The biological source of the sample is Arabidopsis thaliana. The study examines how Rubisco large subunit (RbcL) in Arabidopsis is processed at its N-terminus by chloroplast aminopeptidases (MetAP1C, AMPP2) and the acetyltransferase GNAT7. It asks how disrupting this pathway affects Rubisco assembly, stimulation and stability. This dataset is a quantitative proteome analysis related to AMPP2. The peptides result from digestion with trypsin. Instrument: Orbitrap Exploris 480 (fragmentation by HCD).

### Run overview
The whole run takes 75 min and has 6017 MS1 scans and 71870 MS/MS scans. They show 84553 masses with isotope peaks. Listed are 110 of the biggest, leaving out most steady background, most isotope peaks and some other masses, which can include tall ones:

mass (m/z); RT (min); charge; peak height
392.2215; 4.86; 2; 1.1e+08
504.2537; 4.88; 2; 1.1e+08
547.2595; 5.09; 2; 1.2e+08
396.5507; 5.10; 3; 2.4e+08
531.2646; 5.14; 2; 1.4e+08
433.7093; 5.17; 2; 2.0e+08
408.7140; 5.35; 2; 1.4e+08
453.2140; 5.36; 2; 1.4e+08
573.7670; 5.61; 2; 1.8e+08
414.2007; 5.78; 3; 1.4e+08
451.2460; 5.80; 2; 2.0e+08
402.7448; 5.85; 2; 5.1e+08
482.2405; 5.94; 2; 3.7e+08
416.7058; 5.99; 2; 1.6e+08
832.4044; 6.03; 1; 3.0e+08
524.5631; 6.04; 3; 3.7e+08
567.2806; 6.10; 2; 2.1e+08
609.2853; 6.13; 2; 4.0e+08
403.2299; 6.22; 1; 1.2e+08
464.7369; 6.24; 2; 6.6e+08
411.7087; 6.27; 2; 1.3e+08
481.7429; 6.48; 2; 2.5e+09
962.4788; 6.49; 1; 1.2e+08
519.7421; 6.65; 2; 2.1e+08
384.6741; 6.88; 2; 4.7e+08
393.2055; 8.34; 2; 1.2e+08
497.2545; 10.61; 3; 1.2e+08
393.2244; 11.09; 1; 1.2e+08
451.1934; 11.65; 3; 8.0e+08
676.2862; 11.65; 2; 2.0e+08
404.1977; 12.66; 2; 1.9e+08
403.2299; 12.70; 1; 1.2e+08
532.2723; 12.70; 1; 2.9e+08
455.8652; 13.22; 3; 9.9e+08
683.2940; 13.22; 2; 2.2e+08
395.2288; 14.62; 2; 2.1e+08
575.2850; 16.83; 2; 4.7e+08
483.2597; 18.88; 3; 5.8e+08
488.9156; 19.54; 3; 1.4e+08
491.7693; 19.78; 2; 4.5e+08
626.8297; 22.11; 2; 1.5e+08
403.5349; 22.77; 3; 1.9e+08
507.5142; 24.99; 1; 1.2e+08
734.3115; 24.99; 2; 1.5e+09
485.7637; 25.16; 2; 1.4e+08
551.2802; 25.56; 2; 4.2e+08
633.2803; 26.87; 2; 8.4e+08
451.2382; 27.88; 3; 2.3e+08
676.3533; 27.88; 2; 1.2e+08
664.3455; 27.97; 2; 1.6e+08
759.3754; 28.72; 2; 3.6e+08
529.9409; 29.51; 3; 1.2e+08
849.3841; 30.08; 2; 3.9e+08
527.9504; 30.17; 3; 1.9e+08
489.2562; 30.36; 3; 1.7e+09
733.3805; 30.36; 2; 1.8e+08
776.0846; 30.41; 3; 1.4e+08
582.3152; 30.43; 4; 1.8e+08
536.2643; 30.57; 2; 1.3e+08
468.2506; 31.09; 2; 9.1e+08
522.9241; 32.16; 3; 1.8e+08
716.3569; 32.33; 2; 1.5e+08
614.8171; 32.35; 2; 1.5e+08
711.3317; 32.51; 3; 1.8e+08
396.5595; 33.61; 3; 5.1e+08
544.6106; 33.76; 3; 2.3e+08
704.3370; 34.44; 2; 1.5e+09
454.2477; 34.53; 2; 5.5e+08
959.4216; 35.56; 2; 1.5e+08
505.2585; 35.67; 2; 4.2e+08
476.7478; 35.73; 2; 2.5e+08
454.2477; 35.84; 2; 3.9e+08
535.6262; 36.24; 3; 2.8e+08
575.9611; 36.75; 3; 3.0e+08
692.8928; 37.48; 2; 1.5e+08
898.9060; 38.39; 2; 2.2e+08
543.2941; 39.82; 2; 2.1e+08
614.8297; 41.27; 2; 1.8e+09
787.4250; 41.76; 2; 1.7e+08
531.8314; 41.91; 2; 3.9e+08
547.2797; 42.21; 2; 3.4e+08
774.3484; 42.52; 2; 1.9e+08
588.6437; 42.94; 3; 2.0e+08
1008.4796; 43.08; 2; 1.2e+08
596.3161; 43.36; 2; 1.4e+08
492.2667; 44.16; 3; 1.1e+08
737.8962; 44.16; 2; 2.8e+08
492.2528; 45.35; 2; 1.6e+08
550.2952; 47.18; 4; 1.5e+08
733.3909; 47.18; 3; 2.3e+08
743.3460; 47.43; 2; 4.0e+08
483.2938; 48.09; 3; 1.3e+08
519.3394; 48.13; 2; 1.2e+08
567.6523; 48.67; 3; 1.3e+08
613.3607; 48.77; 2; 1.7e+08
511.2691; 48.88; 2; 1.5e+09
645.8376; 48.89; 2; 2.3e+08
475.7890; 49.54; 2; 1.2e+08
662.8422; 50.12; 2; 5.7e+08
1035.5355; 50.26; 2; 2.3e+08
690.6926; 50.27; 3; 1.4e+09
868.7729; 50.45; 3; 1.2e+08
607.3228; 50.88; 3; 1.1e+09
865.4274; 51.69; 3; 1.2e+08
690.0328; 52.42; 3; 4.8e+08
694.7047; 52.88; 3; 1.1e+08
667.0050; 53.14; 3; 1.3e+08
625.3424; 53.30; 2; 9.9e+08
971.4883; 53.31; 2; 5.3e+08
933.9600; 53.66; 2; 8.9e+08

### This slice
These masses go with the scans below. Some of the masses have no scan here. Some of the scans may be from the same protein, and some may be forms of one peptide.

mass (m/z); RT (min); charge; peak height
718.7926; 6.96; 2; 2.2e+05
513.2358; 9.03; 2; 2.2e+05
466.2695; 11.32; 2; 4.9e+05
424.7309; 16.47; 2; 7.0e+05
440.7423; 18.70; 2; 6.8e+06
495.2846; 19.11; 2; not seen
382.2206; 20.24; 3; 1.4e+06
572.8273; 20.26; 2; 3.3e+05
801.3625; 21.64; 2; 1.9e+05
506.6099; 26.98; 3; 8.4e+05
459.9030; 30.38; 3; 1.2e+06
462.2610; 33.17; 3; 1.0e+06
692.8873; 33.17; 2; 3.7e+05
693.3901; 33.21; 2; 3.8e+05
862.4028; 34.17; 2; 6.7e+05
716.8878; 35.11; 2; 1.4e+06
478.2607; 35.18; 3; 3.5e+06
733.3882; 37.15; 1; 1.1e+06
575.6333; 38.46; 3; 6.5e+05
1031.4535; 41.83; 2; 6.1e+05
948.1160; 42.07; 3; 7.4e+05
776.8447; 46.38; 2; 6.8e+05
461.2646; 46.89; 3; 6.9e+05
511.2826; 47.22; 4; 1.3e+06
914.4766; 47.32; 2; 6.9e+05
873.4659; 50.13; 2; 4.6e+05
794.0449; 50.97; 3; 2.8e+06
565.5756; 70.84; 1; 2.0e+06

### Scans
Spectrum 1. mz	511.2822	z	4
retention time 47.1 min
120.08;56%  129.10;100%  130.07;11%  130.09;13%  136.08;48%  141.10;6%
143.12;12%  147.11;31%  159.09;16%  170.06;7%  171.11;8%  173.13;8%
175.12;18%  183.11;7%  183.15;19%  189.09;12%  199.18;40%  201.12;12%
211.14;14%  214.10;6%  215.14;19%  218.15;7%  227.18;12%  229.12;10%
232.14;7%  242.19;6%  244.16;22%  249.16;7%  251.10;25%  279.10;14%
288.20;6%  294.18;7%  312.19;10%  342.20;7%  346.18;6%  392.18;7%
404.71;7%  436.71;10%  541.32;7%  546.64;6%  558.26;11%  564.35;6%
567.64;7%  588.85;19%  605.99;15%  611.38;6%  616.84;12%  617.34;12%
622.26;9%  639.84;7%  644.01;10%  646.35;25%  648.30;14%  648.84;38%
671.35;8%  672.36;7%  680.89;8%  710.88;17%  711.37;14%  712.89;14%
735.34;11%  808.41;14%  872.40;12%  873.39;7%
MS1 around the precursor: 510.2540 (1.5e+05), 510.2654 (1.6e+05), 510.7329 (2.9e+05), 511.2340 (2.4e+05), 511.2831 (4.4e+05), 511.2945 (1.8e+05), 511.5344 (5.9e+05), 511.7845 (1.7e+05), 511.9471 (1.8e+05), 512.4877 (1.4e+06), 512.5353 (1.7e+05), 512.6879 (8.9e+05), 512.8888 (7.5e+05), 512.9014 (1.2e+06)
Likeliest peptide: LLDYIKPTLIHIM(+15.99)ENGR (prob. 0.99)
From: ABC transporter I family member 6, chloroplastic (ABCI6, Q9CAF5)
Annotated peaks: 175.12 (y1) | 232.14 (y2) | 346.18 (y3) | 622.26 (y5) | 735.34 (y6) | 872.40 (y7) | 436.71 (y7(2+)) | 648.84 (y11(2+)) | 712.89 (y12(2+)) | 567.64 (y14(3+)) | 605.99 (y15(3+)) | 227.18 (b2) | 342.20 (b3) | 558.26 (y5-64) | 671.35 (y6-64) | 808.41 (y7-64) | 404.71 (y7-64(2+)) | 616.84 (y11-64(2+)) | 639.84 (y11-18(2+)) | 680.89 (y12-64(2+)) | 199.18 (a2) | 294.18 (internal PTL-18) | 312.19 (internal PTL) | 392.18 (internal LDY) | 136.08 (imm(Y)) | 617.34 (y11-64(2+) iso1)

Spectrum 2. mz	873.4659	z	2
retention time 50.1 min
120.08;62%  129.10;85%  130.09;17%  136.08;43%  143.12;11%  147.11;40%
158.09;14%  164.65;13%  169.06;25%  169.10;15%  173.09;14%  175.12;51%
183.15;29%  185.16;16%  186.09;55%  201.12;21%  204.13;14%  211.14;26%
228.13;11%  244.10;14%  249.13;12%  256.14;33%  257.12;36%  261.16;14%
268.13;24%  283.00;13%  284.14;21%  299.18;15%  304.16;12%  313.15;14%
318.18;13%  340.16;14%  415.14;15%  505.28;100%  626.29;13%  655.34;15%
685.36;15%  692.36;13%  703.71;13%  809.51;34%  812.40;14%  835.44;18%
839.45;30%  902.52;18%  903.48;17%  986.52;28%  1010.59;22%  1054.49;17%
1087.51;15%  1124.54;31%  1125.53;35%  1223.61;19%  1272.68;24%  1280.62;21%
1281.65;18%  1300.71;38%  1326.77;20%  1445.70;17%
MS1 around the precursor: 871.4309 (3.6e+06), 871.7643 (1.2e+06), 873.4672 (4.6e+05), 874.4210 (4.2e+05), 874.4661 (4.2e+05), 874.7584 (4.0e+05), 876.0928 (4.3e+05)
Likeliest peptide: GQATSPTSIINGLPFNK via the M+1 peak (prob. 0.90)
From: PI-PLC X domain-containing protein At5g67130 (At5g67130, Q93XX5)
Annotated peaks: 147.11 (y1) | 261.16 (y2) | 505.28 (y4) | 902.52 (y8) | 1300.71 (y12) | 186.09 (b2) | 257.12 (b3) | 129.10 (y1-18) | 130.09 (y1-17) | 835.44 (y16-18(2+)) | 169.06 (b2-17) | 340.16 (b4-18) | 626.29 (b7-17) | 1223.61 (b13-17) | 158.09 (a2) | 120.08 (imm(F))

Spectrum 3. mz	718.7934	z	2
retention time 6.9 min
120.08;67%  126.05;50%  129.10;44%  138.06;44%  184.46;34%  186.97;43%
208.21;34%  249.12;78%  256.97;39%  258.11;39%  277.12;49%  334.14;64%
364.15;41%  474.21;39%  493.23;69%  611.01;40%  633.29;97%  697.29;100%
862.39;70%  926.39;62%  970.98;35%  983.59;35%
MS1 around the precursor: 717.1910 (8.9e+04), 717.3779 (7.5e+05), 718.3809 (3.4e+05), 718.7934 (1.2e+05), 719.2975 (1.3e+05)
Likeliest peptide: FESM(+15.99)TQGM(+15.99)GSSSR (prob. 0.90)
From: Protein TONNEAU 1a (TON1A, Q9FQ25)
Annotated peaks: 493.23 (y5) | 697.29 (y7) | 926.39 (y9) | 277.12 (b2) | 364.15 (b3) | 633.29 (y7-64) | 862.39 (y9-64) | 249.12 (a2) | 120.08 (imm(F))

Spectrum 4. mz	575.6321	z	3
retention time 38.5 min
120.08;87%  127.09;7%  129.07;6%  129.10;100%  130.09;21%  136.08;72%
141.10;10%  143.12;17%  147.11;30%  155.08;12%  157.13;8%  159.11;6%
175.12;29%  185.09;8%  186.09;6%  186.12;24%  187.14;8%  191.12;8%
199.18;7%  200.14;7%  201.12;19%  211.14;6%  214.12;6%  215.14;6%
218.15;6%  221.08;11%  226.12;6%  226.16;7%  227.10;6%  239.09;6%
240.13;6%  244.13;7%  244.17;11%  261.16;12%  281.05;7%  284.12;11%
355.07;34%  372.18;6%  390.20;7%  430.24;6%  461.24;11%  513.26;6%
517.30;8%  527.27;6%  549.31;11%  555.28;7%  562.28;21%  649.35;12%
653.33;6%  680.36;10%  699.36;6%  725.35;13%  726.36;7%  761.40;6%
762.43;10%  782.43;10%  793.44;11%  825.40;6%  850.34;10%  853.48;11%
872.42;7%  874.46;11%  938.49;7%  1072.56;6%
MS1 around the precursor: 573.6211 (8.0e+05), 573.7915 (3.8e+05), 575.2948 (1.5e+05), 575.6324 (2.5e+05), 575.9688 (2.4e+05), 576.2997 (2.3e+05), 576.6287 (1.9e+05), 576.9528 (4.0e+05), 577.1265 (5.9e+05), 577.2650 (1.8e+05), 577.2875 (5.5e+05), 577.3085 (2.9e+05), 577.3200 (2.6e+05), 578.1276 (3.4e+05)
Likeliest peptide: VKPGESALAFYTAENK (prob. 0.99)
From: Cytochrome c oxidase assembly protein COX11, mitochondrial (COX11, Q8GWR0)
Annotated peaks: 147.11 (y1) | 261.16 (y2) | 390.20 (y3) | 461.24 (y4) | 562.28 (y5) | 725.35 (y6) | 872.42 (y7) | 782.43 (b8) | 853.48 (b9) | 129.10 (y1-18) | 130.09 (y1-17) | 244.13 (y2-17) | 372.18 (y3-18) | 555.28 (y10-18(2+)) | 211.14 (b2-17) | 284.12 (internal PGE) | 120.08 (imm(F)) | 136.08 (imm(Y))

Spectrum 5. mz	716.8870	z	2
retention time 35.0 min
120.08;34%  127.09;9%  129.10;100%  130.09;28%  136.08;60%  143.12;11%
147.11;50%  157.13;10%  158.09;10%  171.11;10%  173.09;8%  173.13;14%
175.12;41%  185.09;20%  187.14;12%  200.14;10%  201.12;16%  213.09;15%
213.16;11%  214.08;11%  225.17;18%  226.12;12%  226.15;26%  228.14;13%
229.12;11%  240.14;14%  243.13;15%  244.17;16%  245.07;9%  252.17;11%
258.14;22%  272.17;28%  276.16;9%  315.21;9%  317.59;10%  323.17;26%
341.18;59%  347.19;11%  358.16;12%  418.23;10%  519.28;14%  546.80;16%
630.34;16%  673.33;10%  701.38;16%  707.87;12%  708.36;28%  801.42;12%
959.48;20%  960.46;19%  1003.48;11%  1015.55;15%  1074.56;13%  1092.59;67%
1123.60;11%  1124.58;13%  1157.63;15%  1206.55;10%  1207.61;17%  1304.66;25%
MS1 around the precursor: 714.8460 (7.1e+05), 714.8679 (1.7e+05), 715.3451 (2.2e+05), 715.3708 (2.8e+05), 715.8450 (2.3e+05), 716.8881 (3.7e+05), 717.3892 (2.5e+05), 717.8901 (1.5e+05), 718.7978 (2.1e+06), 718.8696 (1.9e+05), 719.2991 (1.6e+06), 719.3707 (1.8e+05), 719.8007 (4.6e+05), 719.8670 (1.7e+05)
Likeliest peptide: KPDPSIYITAAEK (prob. 0.99)
From: Haloacid dehalogenase-like hydrolase domain-containing protein At4g39970 (At4g39970, Q680K2)
Annotated peaks: 147.11 (y1) | 276.16 (y2) | 347.19 (y3) | 418.23 (y4) | 519.28 (y5) | 1092.59 (y10) | 546.80 (y10(2+)) | 1207.61 (y11) | 1304.66 (y12) | 226.15 (b2) | 341.18 (b3) | 801.42 (b7) | 1015.55 (b9) | 1157.63 (b11) | 129.10 (y1-18) | 130.09 (y1-17) | 258.14 (y2-18) | 323.17 (b3-18) | 708.36 (prec-17(2+)) | 173.09 (internal TA) | 173.13 (internal SI-28) | 185.09 (internal PS) | 201.12 (internal SI) | 213.09 (internal PD) | 136.08 (imm(Y))

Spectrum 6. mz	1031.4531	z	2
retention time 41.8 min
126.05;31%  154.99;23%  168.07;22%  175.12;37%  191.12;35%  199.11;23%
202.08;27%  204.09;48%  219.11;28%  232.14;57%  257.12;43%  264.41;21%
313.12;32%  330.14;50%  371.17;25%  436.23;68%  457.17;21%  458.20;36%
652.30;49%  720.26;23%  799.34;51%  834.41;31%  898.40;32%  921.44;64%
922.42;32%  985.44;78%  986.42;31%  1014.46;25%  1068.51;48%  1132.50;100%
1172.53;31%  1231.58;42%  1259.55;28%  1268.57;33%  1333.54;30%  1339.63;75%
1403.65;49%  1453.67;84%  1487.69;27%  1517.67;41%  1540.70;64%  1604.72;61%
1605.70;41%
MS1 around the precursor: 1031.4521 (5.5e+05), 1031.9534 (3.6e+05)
Likeliest peptide: SNQQSGGGDVFSVM(+15.99)SEGFGR (prob. 0.99)
From: ADP-ribosylation factor GTPase-activating protein AGD7 (AGD7, O80925)
Annotated peaks: 175.12 (y1) | 232.14 (y2) | 436.23 (y4) | 652.30 (y6) | 799.34 (y7) | 898.40 (y8) | 985.44 (y9) | 1132.50 (y10) | 1231.58 (y11) | 1517.67 (y15) | 1604.72 (y16) | 202.08 (b2) | 330.14 (b3) | 458.20 (b4) | 834.41 (y8-64) | 921.44 (y9-64) | 1068.51 (y10-64) | 1339.63 (y13-64) | 1453.67 (y15-64) | 1540.70 (y16-64) | 313.12 (b3-17) | 257.12 (internal QQ) | 371.17 (internal NQQ)

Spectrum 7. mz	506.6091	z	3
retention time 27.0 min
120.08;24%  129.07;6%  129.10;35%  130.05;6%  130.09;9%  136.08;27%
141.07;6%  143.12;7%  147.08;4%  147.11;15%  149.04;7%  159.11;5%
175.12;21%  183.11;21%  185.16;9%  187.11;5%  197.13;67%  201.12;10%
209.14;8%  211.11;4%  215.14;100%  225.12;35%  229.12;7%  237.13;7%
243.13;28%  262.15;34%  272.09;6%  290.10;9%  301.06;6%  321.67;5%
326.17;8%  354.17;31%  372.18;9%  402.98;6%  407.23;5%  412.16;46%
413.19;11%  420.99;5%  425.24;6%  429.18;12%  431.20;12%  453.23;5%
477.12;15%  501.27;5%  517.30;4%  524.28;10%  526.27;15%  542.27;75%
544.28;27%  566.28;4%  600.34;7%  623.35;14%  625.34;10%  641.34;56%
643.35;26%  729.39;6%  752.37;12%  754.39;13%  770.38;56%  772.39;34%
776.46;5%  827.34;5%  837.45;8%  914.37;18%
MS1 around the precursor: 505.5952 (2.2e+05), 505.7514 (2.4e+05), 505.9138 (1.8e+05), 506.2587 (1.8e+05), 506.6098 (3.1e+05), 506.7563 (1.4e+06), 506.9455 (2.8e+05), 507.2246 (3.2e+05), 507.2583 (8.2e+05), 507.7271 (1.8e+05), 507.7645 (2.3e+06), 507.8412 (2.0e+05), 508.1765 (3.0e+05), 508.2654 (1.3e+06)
Likeliest peptide: KNHVYLVM(+15.99)GAIEK (prob. 0.90)
From: Nitrilase 1 (NIT1, P32961)
Annotated peaks: 147.11 (y1) | 517.30 (y5) | 321.67 (b5(2+)) | 501.27 (b8(2+)) | 129.10 (y1-18) | 130.09 (y1-17) | 600.34 (y6-64) | 837.45 (b7-17) | 136.08 (imm(Y))

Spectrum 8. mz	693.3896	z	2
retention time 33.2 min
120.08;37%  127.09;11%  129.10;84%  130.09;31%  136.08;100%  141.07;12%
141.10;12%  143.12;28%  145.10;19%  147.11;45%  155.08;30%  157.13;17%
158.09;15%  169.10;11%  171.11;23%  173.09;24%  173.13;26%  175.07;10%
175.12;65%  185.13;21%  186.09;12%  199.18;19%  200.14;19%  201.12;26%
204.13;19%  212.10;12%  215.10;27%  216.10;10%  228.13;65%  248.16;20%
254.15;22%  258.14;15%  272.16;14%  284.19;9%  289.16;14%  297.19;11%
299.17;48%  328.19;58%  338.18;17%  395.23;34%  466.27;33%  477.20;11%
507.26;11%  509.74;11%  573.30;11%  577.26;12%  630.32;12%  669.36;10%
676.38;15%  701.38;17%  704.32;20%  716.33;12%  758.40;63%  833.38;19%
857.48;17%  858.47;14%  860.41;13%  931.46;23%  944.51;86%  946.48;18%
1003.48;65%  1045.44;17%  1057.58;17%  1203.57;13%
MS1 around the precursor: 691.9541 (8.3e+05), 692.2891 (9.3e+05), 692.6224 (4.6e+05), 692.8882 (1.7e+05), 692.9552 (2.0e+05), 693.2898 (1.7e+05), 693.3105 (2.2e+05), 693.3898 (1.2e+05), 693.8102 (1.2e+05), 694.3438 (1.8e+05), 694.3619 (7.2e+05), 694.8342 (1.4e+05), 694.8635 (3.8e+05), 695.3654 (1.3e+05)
Likeliest peptide: VDLISVGPAKEEK via the M+1 peak (prob. 0.99)
From: HMA domain-containing protein (Q8LCK3)
Annotated peaks: 147.11 (y1) | 701.38 (y6) | 758.40 (y7) | 857.48 (y8) | 944.51 (y9) | 1057.58 (y10) | 215.10 (b2) | 328.19 (b3) | 129.10 (y1-18) | 130.09 (y1-17) | 258.14 (y2-18) | 254.15 (internal VGP)

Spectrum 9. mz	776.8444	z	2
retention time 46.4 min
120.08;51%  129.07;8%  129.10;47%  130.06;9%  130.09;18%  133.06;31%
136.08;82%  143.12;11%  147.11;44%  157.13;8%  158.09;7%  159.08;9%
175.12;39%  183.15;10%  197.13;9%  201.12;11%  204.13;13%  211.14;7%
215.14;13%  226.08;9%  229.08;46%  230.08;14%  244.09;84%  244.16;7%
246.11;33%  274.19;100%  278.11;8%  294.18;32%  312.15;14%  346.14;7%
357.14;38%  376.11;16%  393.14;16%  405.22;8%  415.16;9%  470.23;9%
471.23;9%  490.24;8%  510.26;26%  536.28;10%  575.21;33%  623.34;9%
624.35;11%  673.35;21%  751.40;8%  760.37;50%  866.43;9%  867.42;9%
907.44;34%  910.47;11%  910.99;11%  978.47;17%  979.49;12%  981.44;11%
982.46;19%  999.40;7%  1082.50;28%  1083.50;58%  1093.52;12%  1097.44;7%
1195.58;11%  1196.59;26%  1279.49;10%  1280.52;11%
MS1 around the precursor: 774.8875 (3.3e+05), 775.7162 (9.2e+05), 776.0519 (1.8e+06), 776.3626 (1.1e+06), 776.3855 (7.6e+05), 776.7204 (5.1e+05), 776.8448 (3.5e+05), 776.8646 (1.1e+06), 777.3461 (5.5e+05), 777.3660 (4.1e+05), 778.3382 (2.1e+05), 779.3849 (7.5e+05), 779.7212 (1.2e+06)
Likeliest peptide: (-17.03)-QAYNDAFSHFDVR (prob. 0.99)
From: Haloacid dehalogenase-like hydrolase domain-containing protein At4g39970 (At4g39970, Q680K2)
Annotated peaks: 175.12 (y1) | 274.19 (y2) | 536.28 (y4) | 673.35 (y5) | 760.37 (y6) | 907.44 (y7) | 978.47 (y8) | 1093.52 (y9) | 346.14 (b3) | 575.21 (b5) | 1279.49 (b11) | 158.09 (y1-17) | 999.40 (b9-18) | 393.14 (internal YND) | 120.08 (imm(F)) | 136.08 (imm(Y))

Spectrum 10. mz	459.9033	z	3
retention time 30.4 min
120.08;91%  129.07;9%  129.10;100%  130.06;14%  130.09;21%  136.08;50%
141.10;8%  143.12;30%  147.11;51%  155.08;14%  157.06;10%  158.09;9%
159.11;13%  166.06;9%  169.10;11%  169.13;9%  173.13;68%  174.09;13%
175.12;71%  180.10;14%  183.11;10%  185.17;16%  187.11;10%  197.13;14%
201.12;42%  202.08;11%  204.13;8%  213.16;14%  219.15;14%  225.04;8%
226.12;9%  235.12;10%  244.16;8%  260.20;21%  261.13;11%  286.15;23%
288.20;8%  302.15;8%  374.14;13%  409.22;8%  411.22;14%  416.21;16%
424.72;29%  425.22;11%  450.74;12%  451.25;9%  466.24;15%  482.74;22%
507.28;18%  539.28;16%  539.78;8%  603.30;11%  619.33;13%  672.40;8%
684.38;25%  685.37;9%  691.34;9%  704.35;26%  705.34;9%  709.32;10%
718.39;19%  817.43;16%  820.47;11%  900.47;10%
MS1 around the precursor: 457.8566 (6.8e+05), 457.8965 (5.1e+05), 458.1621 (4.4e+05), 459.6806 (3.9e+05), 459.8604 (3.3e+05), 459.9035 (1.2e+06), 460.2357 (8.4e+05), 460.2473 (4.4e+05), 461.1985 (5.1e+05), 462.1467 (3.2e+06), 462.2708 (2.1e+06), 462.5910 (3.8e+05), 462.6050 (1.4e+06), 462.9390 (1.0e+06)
Likeliest peptide: NSVLM(+15.99)ITHYQR (prob. 0.99)
From: ABC transporter I family member 6, chloroplastic (ABCI6, Q9CAF5)
Annotated peaks: 175.12 (y1) | 466.24 (y3) | 603.30 (y4) | 302.15 (y4(2+)) | 704.35 (y5) | 817.43 (y6) | 409.22 (y6(2+)) | 482.74 (y7(2+)) | 539.28 (y8(2+)) | 202.08 (b2) | 158.09 (y1-17) | 286.15 (y2-17) | 900.47 (y7-64) | 450.74 (y7-64(2+)) | 507.28 (y8-64(2+)) | 174.09 (a2) | 136.08 (imm(Y))

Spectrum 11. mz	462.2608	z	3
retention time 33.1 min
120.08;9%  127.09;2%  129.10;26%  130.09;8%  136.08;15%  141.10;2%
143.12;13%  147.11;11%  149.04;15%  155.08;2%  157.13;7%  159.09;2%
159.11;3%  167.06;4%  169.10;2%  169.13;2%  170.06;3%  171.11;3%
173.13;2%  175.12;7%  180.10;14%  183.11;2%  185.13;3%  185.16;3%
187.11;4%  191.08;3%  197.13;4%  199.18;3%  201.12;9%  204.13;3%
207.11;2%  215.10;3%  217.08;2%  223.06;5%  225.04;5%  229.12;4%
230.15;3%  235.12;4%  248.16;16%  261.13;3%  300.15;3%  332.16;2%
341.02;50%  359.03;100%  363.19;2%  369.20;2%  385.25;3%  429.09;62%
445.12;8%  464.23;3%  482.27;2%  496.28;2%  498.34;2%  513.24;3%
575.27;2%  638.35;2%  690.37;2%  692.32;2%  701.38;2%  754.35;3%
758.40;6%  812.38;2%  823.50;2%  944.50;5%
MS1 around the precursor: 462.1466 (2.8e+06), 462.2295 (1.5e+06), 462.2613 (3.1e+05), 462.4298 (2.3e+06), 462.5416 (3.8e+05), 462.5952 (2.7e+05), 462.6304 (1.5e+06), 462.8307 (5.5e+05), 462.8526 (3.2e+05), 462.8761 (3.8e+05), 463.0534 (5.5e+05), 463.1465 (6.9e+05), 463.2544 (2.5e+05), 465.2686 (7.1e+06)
Likeliest peptide: VDLISVGPAKEEK (prob. 0.90)
From: HMA domain-containing protein (Q8LCK3)
Annotated peaks: 147.11 (y1) | 701.38 (y6) | 758.40 (y7) | 944.50 (y9) | 215.10 (b2) | 129.10 (y1-18) | 130.09 (y1-17) | 187.11 (a2)

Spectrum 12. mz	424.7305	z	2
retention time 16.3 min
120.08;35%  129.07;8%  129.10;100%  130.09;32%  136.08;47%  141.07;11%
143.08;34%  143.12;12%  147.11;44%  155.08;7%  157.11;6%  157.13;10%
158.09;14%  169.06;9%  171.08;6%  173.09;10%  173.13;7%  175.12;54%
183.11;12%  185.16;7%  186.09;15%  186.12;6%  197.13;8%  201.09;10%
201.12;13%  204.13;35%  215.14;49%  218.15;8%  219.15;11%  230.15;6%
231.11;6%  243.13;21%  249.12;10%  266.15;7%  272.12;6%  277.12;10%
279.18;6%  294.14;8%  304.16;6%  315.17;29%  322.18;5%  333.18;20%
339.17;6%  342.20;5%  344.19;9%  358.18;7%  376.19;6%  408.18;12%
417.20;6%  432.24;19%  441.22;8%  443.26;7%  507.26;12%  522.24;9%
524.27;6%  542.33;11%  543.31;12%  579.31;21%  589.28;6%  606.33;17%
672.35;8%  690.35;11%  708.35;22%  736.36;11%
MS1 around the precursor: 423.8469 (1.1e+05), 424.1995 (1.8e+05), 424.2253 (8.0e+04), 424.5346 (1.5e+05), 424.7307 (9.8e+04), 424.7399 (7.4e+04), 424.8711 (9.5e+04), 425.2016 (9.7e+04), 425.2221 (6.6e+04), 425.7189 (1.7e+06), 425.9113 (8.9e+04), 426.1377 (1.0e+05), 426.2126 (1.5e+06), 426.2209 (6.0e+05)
Likeliest peptide: LEVVNM(+15.99)K (prob. 0.98)
From: ABC transporter I family member 6, chloroplastic (ABCI6, Q9CAF5)
Annotated peaks: 147.11 (y1) | 294.14 (y2) | 507.26 (y4) | 606.33 (y5) | 243.13 (b2) | 342.20 (b3) | 129.10 (y1-18) | 130.09 (y1-17) | 230.15 (y2-64) | 277.12 (y2-17) | 344.19 (y3-64) | 443.26 (y4-64) | 542.33 (y5-64) | 215.14 (a2)
Probably mixed in: AAEFVEGK, 2+, precursor 425.72. Ions: 143.08 (b2) | 204.13 (y2) | 333.18 (y3) | 432.24 (y4) | 579.31 (y5) | 708.35 (y6)

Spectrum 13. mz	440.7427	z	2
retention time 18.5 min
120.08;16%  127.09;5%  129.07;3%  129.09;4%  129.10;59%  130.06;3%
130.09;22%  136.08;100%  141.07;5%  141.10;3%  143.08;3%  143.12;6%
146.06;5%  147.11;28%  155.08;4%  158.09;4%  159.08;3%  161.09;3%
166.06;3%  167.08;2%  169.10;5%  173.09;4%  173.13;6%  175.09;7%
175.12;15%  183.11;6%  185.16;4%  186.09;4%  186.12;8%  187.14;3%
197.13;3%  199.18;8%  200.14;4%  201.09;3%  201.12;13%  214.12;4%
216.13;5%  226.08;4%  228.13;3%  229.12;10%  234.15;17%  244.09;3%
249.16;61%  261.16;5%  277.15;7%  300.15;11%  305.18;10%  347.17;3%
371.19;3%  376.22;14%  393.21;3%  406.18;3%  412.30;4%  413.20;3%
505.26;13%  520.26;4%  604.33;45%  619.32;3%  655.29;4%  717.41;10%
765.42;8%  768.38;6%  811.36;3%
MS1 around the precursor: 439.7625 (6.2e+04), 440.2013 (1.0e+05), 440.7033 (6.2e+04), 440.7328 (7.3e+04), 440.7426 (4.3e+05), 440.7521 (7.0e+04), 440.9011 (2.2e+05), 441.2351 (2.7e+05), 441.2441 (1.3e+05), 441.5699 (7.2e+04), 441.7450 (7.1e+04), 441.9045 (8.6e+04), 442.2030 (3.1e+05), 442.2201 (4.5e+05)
Likeliest peptide: YIVEAASK (prob. 0.99)
From: Nitrilase 1 (NIT1, P32961)
Annotated peaks: 147.11 (y1) | 234.15 (y2) | 305.18 (y3) | 604.33 (y6) | 717.41 (y7) | 277.15 (b2) | 376.22 (b3) | 505.26 (b4) | 129.10 (y1-18) | 130.09 (y1-17) | 216.13 (y2-18) | 249.16 (a2) | 141.07 (internal AS-18) | 143.08 (internal AA) | 159.08 (internal AS) | 173.09 (internal EA-28) | 201.09 (internal EA) | 201.12 (internal VE-28) | 229.12 (internal VE) | 300.15 (internal VEA) | 371.19 (internal VEAA) | 136.08 (imm(Y))

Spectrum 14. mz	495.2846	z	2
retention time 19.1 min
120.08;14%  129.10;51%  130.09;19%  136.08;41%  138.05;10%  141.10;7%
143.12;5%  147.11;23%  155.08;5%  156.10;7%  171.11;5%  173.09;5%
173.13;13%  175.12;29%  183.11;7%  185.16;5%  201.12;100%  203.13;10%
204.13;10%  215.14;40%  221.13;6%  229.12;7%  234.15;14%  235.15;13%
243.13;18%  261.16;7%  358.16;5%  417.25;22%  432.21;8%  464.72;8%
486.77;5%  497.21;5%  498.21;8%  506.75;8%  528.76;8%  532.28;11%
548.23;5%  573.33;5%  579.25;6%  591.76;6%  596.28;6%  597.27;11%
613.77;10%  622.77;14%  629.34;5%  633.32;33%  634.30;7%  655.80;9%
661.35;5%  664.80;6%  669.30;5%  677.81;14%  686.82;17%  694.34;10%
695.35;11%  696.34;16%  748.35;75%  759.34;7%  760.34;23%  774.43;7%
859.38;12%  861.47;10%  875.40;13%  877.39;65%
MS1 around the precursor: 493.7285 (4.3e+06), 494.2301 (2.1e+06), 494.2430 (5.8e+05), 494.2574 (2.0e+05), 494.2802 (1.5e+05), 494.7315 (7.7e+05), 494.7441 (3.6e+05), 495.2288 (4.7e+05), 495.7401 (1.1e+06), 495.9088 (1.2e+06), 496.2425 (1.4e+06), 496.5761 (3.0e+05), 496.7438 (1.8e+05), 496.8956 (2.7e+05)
Likeliest peptide: unidentified
Seems to contain ions of: IEDTDLER, 2+, precursor 495.74. Ions: 175.12 (y1) | 243.13 (b2) | 358.16 (b3) | 417.25 (y3) | 532.28 (y4) | 633.32 (y5) | 748.35 (y6) | 877.39 (y7)

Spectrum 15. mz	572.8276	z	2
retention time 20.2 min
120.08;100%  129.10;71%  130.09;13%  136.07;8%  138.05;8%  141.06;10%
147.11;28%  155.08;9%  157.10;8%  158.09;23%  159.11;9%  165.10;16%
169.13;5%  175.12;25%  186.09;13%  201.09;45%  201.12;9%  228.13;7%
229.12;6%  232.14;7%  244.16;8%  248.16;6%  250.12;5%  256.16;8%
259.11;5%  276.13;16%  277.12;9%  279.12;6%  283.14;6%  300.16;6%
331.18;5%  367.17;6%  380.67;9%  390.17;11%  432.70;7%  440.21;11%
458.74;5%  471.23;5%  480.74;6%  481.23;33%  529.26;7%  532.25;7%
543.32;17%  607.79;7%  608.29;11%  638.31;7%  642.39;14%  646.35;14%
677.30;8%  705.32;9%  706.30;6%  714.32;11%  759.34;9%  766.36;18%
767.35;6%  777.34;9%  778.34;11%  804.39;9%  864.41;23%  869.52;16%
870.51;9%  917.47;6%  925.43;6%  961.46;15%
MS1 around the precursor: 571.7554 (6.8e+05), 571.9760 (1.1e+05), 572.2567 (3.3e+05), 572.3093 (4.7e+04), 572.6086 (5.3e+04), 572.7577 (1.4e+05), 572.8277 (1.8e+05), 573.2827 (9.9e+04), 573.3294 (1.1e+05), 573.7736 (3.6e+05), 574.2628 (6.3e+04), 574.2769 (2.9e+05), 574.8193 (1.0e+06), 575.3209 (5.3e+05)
Likeliest peptide: FQNLVGGGKPK (prob. 0.99)
From: Haloacid dehalogenase-like hydrolase domain-containing protein At4g39970 (At4g39970, Q680K2)
Annotated peaks: 147.11 (y1) | 244.16 (y2) | 543.32 (y6) | 642.39 (y7) | 869.52 (y9) | 276.13 (b2) | 390.17 (b3) | 129.10 (y1-18) | 130.09 (y1-17) | 259.11 (b2-17) | 300.16 (internal GGGK) | 120.08 (imm(F))

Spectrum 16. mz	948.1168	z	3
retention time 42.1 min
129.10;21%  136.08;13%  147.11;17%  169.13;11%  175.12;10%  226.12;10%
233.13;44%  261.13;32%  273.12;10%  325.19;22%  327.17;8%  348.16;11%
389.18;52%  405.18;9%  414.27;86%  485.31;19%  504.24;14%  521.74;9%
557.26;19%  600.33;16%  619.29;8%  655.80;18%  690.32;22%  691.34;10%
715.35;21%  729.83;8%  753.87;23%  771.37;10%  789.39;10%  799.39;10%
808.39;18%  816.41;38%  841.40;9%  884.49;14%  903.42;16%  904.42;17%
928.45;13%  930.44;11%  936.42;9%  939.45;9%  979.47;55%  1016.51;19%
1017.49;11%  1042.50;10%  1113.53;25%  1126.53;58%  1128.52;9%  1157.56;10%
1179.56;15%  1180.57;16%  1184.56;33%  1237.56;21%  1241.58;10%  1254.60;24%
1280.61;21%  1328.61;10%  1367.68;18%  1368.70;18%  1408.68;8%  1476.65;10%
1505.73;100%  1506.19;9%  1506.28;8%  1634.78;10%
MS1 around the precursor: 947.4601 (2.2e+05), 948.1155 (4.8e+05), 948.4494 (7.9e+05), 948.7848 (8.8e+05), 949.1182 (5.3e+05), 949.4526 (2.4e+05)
Likeliest peptide: KPTSGAGGGGASGGAAGSM(+15.99)LQFYTDDAPGLK (prob. 0.99)
From: Protein transport protein Sec61 subunit beta (At2g45070, P38389)
Annotated peaks: 147.11 (y1) | 414.27 (y4) | 485.31 (y5) | 600.33 (y6) | 715.35 (y7) | 816.41 (y8) | 979.47 (y9) | 1126.53 (y10) | 1254.60 (y11) | 1367.68 (y12) | 841.40 (b11) | 928.45 (b12) | 1042.50 (b14) | 521.74 (b14(2+)) | 1113.53 (b15) | 557.26 (b15(2+)) | 1184.56 (b16) | 1241.58 (b17) | 1328.61 (b18) | 129.10 (y1-18) | 799.39 (y8-17) | 1237.56 (y11-17) | 619.29 (y11-17(2+)) | 655.80 (b18-18(2+)) | 729.83 (b19-17(2+)) | 226.12 (internal APG) | 233.13 (internal M(+15.99)L-28) | 261.13 (internal M(+15.99)L) | 348.16 (internal SM(+15.99)L) | 389.18 (internal M(+15.99)LQ) | 405.18 (internal GSM(+15.99)L) | 136.08 (imm(Y))

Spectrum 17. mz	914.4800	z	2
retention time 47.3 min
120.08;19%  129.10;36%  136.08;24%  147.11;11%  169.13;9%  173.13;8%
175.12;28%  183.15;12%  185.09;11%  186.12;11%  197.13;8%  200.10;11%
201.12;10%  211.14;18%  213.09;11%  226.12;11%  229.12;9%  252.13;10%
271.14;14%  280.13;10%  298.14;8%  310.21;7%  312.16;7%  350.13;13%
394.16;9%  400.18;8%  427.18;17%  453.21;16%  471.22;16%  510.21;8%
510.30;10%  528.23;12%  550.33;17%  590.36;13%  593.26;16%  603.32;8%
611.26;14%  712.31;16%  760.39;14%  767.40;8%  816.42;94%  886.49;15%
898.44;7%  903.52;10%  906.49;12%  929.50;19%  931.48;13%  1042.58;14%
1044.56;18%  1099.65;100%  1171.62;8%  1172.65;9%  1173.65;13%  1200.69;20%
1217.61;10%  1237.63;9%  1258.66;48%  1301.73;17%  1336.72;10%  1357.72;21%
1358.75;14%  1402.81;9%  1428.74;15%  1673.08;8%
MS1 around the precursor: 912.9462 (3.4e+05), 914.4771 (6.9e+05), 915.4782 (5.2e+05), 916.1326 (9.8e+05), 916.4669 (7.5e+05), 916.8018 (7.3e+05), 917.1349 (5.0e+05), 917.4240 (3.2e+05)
Likeliest peptide: EAAQAVSELIPSTENLR (prob. 0.99)
From: RAN GTPase-activating protein 2 (RANGAP2, Q9M651)
Annotated peaks: 175.12 (y1) | 816.42 (y7) | 929.50 (y8) | 1042.58 (y9) | 1171.62 (y10) | 1258.66 (y11) | 1357.72 (y12) | 400.18 (b4) | 471.22 (b5) | 453.21 (b5-18) | 271.14 (internal AAQ)

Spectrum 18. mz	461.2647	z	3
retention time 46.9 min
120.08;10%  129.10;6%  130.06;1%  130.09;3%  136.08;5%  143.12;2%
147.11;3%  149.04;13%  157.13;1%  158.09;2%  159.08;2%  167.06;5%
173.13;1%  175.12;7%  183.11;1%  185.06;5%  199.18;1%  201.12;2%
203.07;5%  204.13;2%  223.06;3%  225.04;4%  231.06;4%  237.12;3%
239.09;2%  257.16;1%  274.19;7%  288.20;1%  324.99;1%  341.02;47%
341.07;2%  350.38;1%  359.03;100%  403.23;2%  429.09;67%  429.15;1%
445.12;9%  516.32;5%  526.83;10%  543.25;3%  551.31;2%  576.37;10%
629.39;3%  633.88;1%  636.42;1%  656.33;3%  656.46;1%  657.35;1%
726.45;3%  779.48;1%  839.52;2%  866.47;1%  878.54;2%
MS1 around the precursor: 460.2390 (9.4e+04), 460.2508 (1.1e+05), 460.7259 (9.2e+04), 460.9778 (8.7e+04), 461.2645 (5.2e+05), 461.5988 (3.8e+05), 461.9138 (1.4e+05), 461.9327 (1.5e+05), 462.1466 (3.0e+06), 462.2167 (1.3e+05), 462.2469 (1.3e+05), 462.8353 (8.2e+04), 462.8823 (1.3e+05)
Likeliest peptide: DDVGRIPLLEVR (prob. 0.99)
From: ABC transporter I family member 6, chloroplastic (ABCI6, Q9CAF5)
Annotated peaks: 175.12 (y1) | 274.19 (y2) | 403.23 (y3) | 516.32 (y4) | 629.39 (y5) | 726.45 (y6) | 526.83 (y9(2+)) | 576.37 (y10(2+)) | 633.88 (y11(2+)) | 231.06 (b2) | 543.25 (b5) | 656.33 (b6) | 866.47 (b8) | 158.09 (y1-17) | 257.16 (y2-17) | 203.07 (a2)

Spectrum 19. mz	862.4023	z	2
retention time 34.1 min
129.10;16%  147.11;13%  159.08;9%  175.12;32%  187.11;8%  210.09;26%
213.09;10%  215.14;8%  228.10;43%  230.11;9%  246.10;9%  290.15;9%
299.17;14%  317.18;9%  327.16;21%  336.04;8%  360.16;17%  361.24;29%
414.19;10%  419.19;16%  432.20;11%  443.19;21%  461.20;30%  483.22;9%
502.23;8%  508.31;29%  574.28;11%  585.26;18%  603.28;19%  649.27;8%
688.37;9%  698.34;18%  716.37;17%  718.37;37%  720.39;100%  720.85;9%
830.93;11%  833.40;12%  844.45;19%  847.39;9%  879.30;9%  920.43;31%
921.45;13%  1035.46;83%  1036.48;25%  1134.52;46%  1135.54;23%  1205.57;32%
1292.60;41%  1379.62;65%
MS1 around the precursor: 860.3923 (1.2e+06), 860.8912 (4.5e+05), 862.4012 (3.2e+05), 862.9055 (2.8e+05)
Likeliest peptide: ASSVSSAVDSDSLVEDR (prob. 0.99)
From: ABC transporter I family member 6, chloroplastic (ABCI6, Q9CAF5)
Annotated peaks: 175.12 (y1) | 290.15 (y2) | 419.19 (y3) | 718.37 (y6) | 833.40 (y7) | 920.43 (y8) | 1035.46 (y9) | 1134.52 (y10) | 1205.57 (y11) | 603.28 (y11(2+)) | 1292.60 (y12) | 1379.62 (y13) | 159.08 (b2) | 246.10 (b3) | 432.20 (b5) | 228.10 (b3-18) | 327.16 (b4-18) | 414.19 (b5-18) | 187.11 (internal SV)

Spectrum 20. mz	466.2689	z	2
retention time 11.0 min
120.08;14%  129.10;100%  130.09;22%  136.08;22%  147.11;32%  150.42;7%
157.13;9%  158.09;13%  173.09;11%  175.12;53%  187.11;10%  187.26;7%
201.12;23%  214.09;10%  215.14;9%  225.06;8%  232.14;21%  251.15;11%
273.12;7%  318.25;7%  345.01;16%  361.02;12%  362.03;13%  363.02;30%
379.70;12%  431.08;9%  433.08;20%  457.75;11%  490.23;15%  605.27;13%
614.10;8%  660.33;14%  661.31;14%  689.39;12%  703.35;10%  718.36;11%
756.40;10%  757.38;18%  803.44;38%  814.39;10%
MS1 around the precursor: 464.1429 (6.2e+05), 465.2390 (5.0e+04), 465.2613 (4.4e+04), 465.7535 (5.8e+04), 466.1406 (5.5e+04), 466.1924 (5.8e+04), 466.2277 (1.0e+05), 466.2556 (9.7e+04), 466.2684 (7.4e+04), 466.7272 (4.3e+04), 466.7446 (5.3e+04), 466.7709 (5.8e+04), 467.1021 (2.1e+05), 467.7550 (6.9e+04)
Likeliest peptide: no confident match

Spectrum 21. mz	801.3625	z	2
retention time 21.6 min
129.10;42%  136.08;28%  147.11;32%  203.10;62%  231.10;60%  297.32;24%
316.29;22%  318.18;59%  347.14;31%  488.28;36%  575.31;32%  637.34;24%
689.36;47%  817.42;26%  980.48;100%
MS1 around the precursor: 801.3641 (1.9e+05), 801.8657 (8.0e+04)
Likeliest peptide: TEGNGYYQNSGIGNK (prob. 0.99)
From: ADP-ribosylation factor GTPase-activating protein AGD7 (AGD7, O80925)
Annotated peaks: 147.11 (y1) | 318.18 (y3) | 488.28 (y5) | 575.31 (y6) | 689.36 (y7) | 817.42 (y8) | 980.48 (y9) | 231.10 (b2) | 129.10 (y1-18) | 203.10 (a2) | 136.08 (imm(Y))

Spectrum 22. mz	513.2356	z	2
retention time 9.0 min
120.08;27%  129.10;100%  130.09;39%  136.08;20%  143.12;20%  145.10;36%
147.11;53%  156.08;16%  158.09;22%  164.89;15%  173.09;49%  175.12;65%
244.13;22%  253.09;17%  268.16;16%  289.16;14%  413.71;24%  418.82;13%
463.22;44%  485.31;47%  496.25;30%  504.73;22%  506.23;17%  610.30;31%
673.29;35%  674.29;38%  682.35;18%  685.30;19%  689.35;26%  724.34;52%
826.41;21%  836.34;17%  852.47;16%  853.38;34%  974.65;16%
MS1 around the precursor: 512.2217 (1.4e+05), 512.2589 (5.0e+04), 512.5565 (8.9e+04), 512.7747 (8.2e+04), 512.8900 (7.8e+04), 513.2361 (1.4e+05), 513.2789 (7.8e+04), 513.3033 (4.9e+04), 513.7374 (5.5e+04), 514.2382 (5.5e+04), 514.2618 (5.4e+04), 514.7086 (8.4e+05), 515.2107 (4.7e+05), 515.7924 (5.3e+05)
Likeliest peptide: ATENFSSNR (prob. 0.99)
From: Wall-associated receptor kinase-like 9 (WAKL9, Q9C9L5)
Annotated peaks: 175.12 (y1) | 289.16 (y2) | 463.22 (y4) | 610.30 (y5) | 724.34 (y6) | 853.38 (y7) | 173.09 (b2) | 158.09 (y1-17) | 145.10 (a2) | 120.08 (imm(F))

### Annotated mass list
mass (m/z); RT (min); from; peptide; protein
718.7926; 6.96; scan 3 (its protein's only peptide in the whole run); FESM(+15.99)TQGM(+15.99)GSSSR; TON1A (rests on one peptide)
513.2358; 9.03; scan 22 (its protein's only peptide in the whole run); ATENFSSNR; WAKL9 (rests on one peptide)
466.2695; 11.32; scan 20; unknown; -
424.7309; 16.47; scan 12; LEVVNM(+15.99)K; ABCI6
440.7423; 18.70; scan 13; YIVEAASK; NIT1
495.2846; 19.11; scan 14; unknown; -
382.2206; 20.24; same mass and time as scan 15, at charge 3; FQNLVGGGKPK; At4g39970
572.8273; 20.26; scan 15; FQNLVGGGKPK; At4g39970
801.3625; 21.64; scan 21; TEGNGYYQNSGIGNK; AGD7
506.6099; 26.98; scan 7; KNHVYLVM(+15.99)GAIEK; NIT1
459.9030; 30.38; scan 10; NSVLM(+15.99)ITHYQR; ABCI6
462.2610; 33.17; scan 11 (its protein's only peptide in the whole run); VDLISVGPAKEEK; HMA domain-containing protein (Q8LCK3) (rests on one peptide)
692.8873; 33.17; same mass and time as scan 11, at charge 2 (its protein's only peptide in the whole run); VDLISVGPAKEEK; HMA domain-containing protein (Q8LCK3) (rests on one peptide)
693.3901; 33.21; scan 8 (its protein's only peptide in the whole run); VDLISVGPAKEEK via the M+1 peak; HMA domain-containing protein (Q8LCK3) (rests on one peptide)
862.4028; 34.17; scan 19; ASSVSSAVDSDSLVEDR; ABCI6
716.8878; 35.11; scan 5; KPDPSIYITAAEK; At4g39970
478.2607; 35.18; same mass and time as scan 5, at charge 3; KPDPSIYITAAEK; At4g39970
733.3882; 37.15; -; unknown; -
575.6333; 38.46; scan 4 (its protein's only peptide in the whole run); VKPGESALAFYTAENK; COX11 (rests on one peptide)
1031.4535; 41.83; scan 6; SNQQSGGGDVFSVM(+15.99)SEGFGR; AGD7
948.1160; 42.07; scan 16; KPTSGAGGGGASGGAAGSM(+15.99)LQFYTDDAPGLK; At2g45070
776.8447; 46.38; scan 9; (-17.03)-QAYNDAFSHFDVR; At4g39970
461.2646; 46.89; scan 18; DDVGRIPLLEVR; ABCI6
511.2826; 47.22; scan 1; LLDYIKPTLIHIM(+15.99)ENGR; ABCI6
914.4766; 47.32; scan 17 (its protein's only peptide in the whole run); EAAQAVSELIPSTENLR; RANGAP2 (rests on one peptide)
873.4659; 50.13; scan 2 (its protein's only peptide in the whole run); GQATSPTSIINGLPFNK via the M+1 peak; At5g67130 (rests on one peptide)
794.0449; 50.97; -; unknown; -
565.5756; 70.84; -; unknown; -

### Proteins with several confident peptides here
- Scans 1, 10, 12, 18 and 19: 5 peptides of ABC transporter I family member 6, chloroplastic (ABCI6, Q9CAF5). These scans cover residues 67-95, 220-226 and 288-315 of its 338 residues.
- Scans 5, 9 and 15: 3 peptides of Haloacid dehalogenase-like hydrolase domain-containing protein At4g39970 (At4g39970, Q680K2). These scans cover residues 83-95, 114-124 and 234-246 of its 316 residues.
- Scans 6 and 21: 2 peptides of ADP-ribosylation factor GTPase-activating protein AGD7 (AGD7, O80925). These scans cover residues 247-266 and 348-362 of its 456 residues.
- Scans 7 and 13: 2 peptides of Nitrilase 1 (NIT1, P32961). These scans cover residues 49-56 and 116-128 of its 346 residues.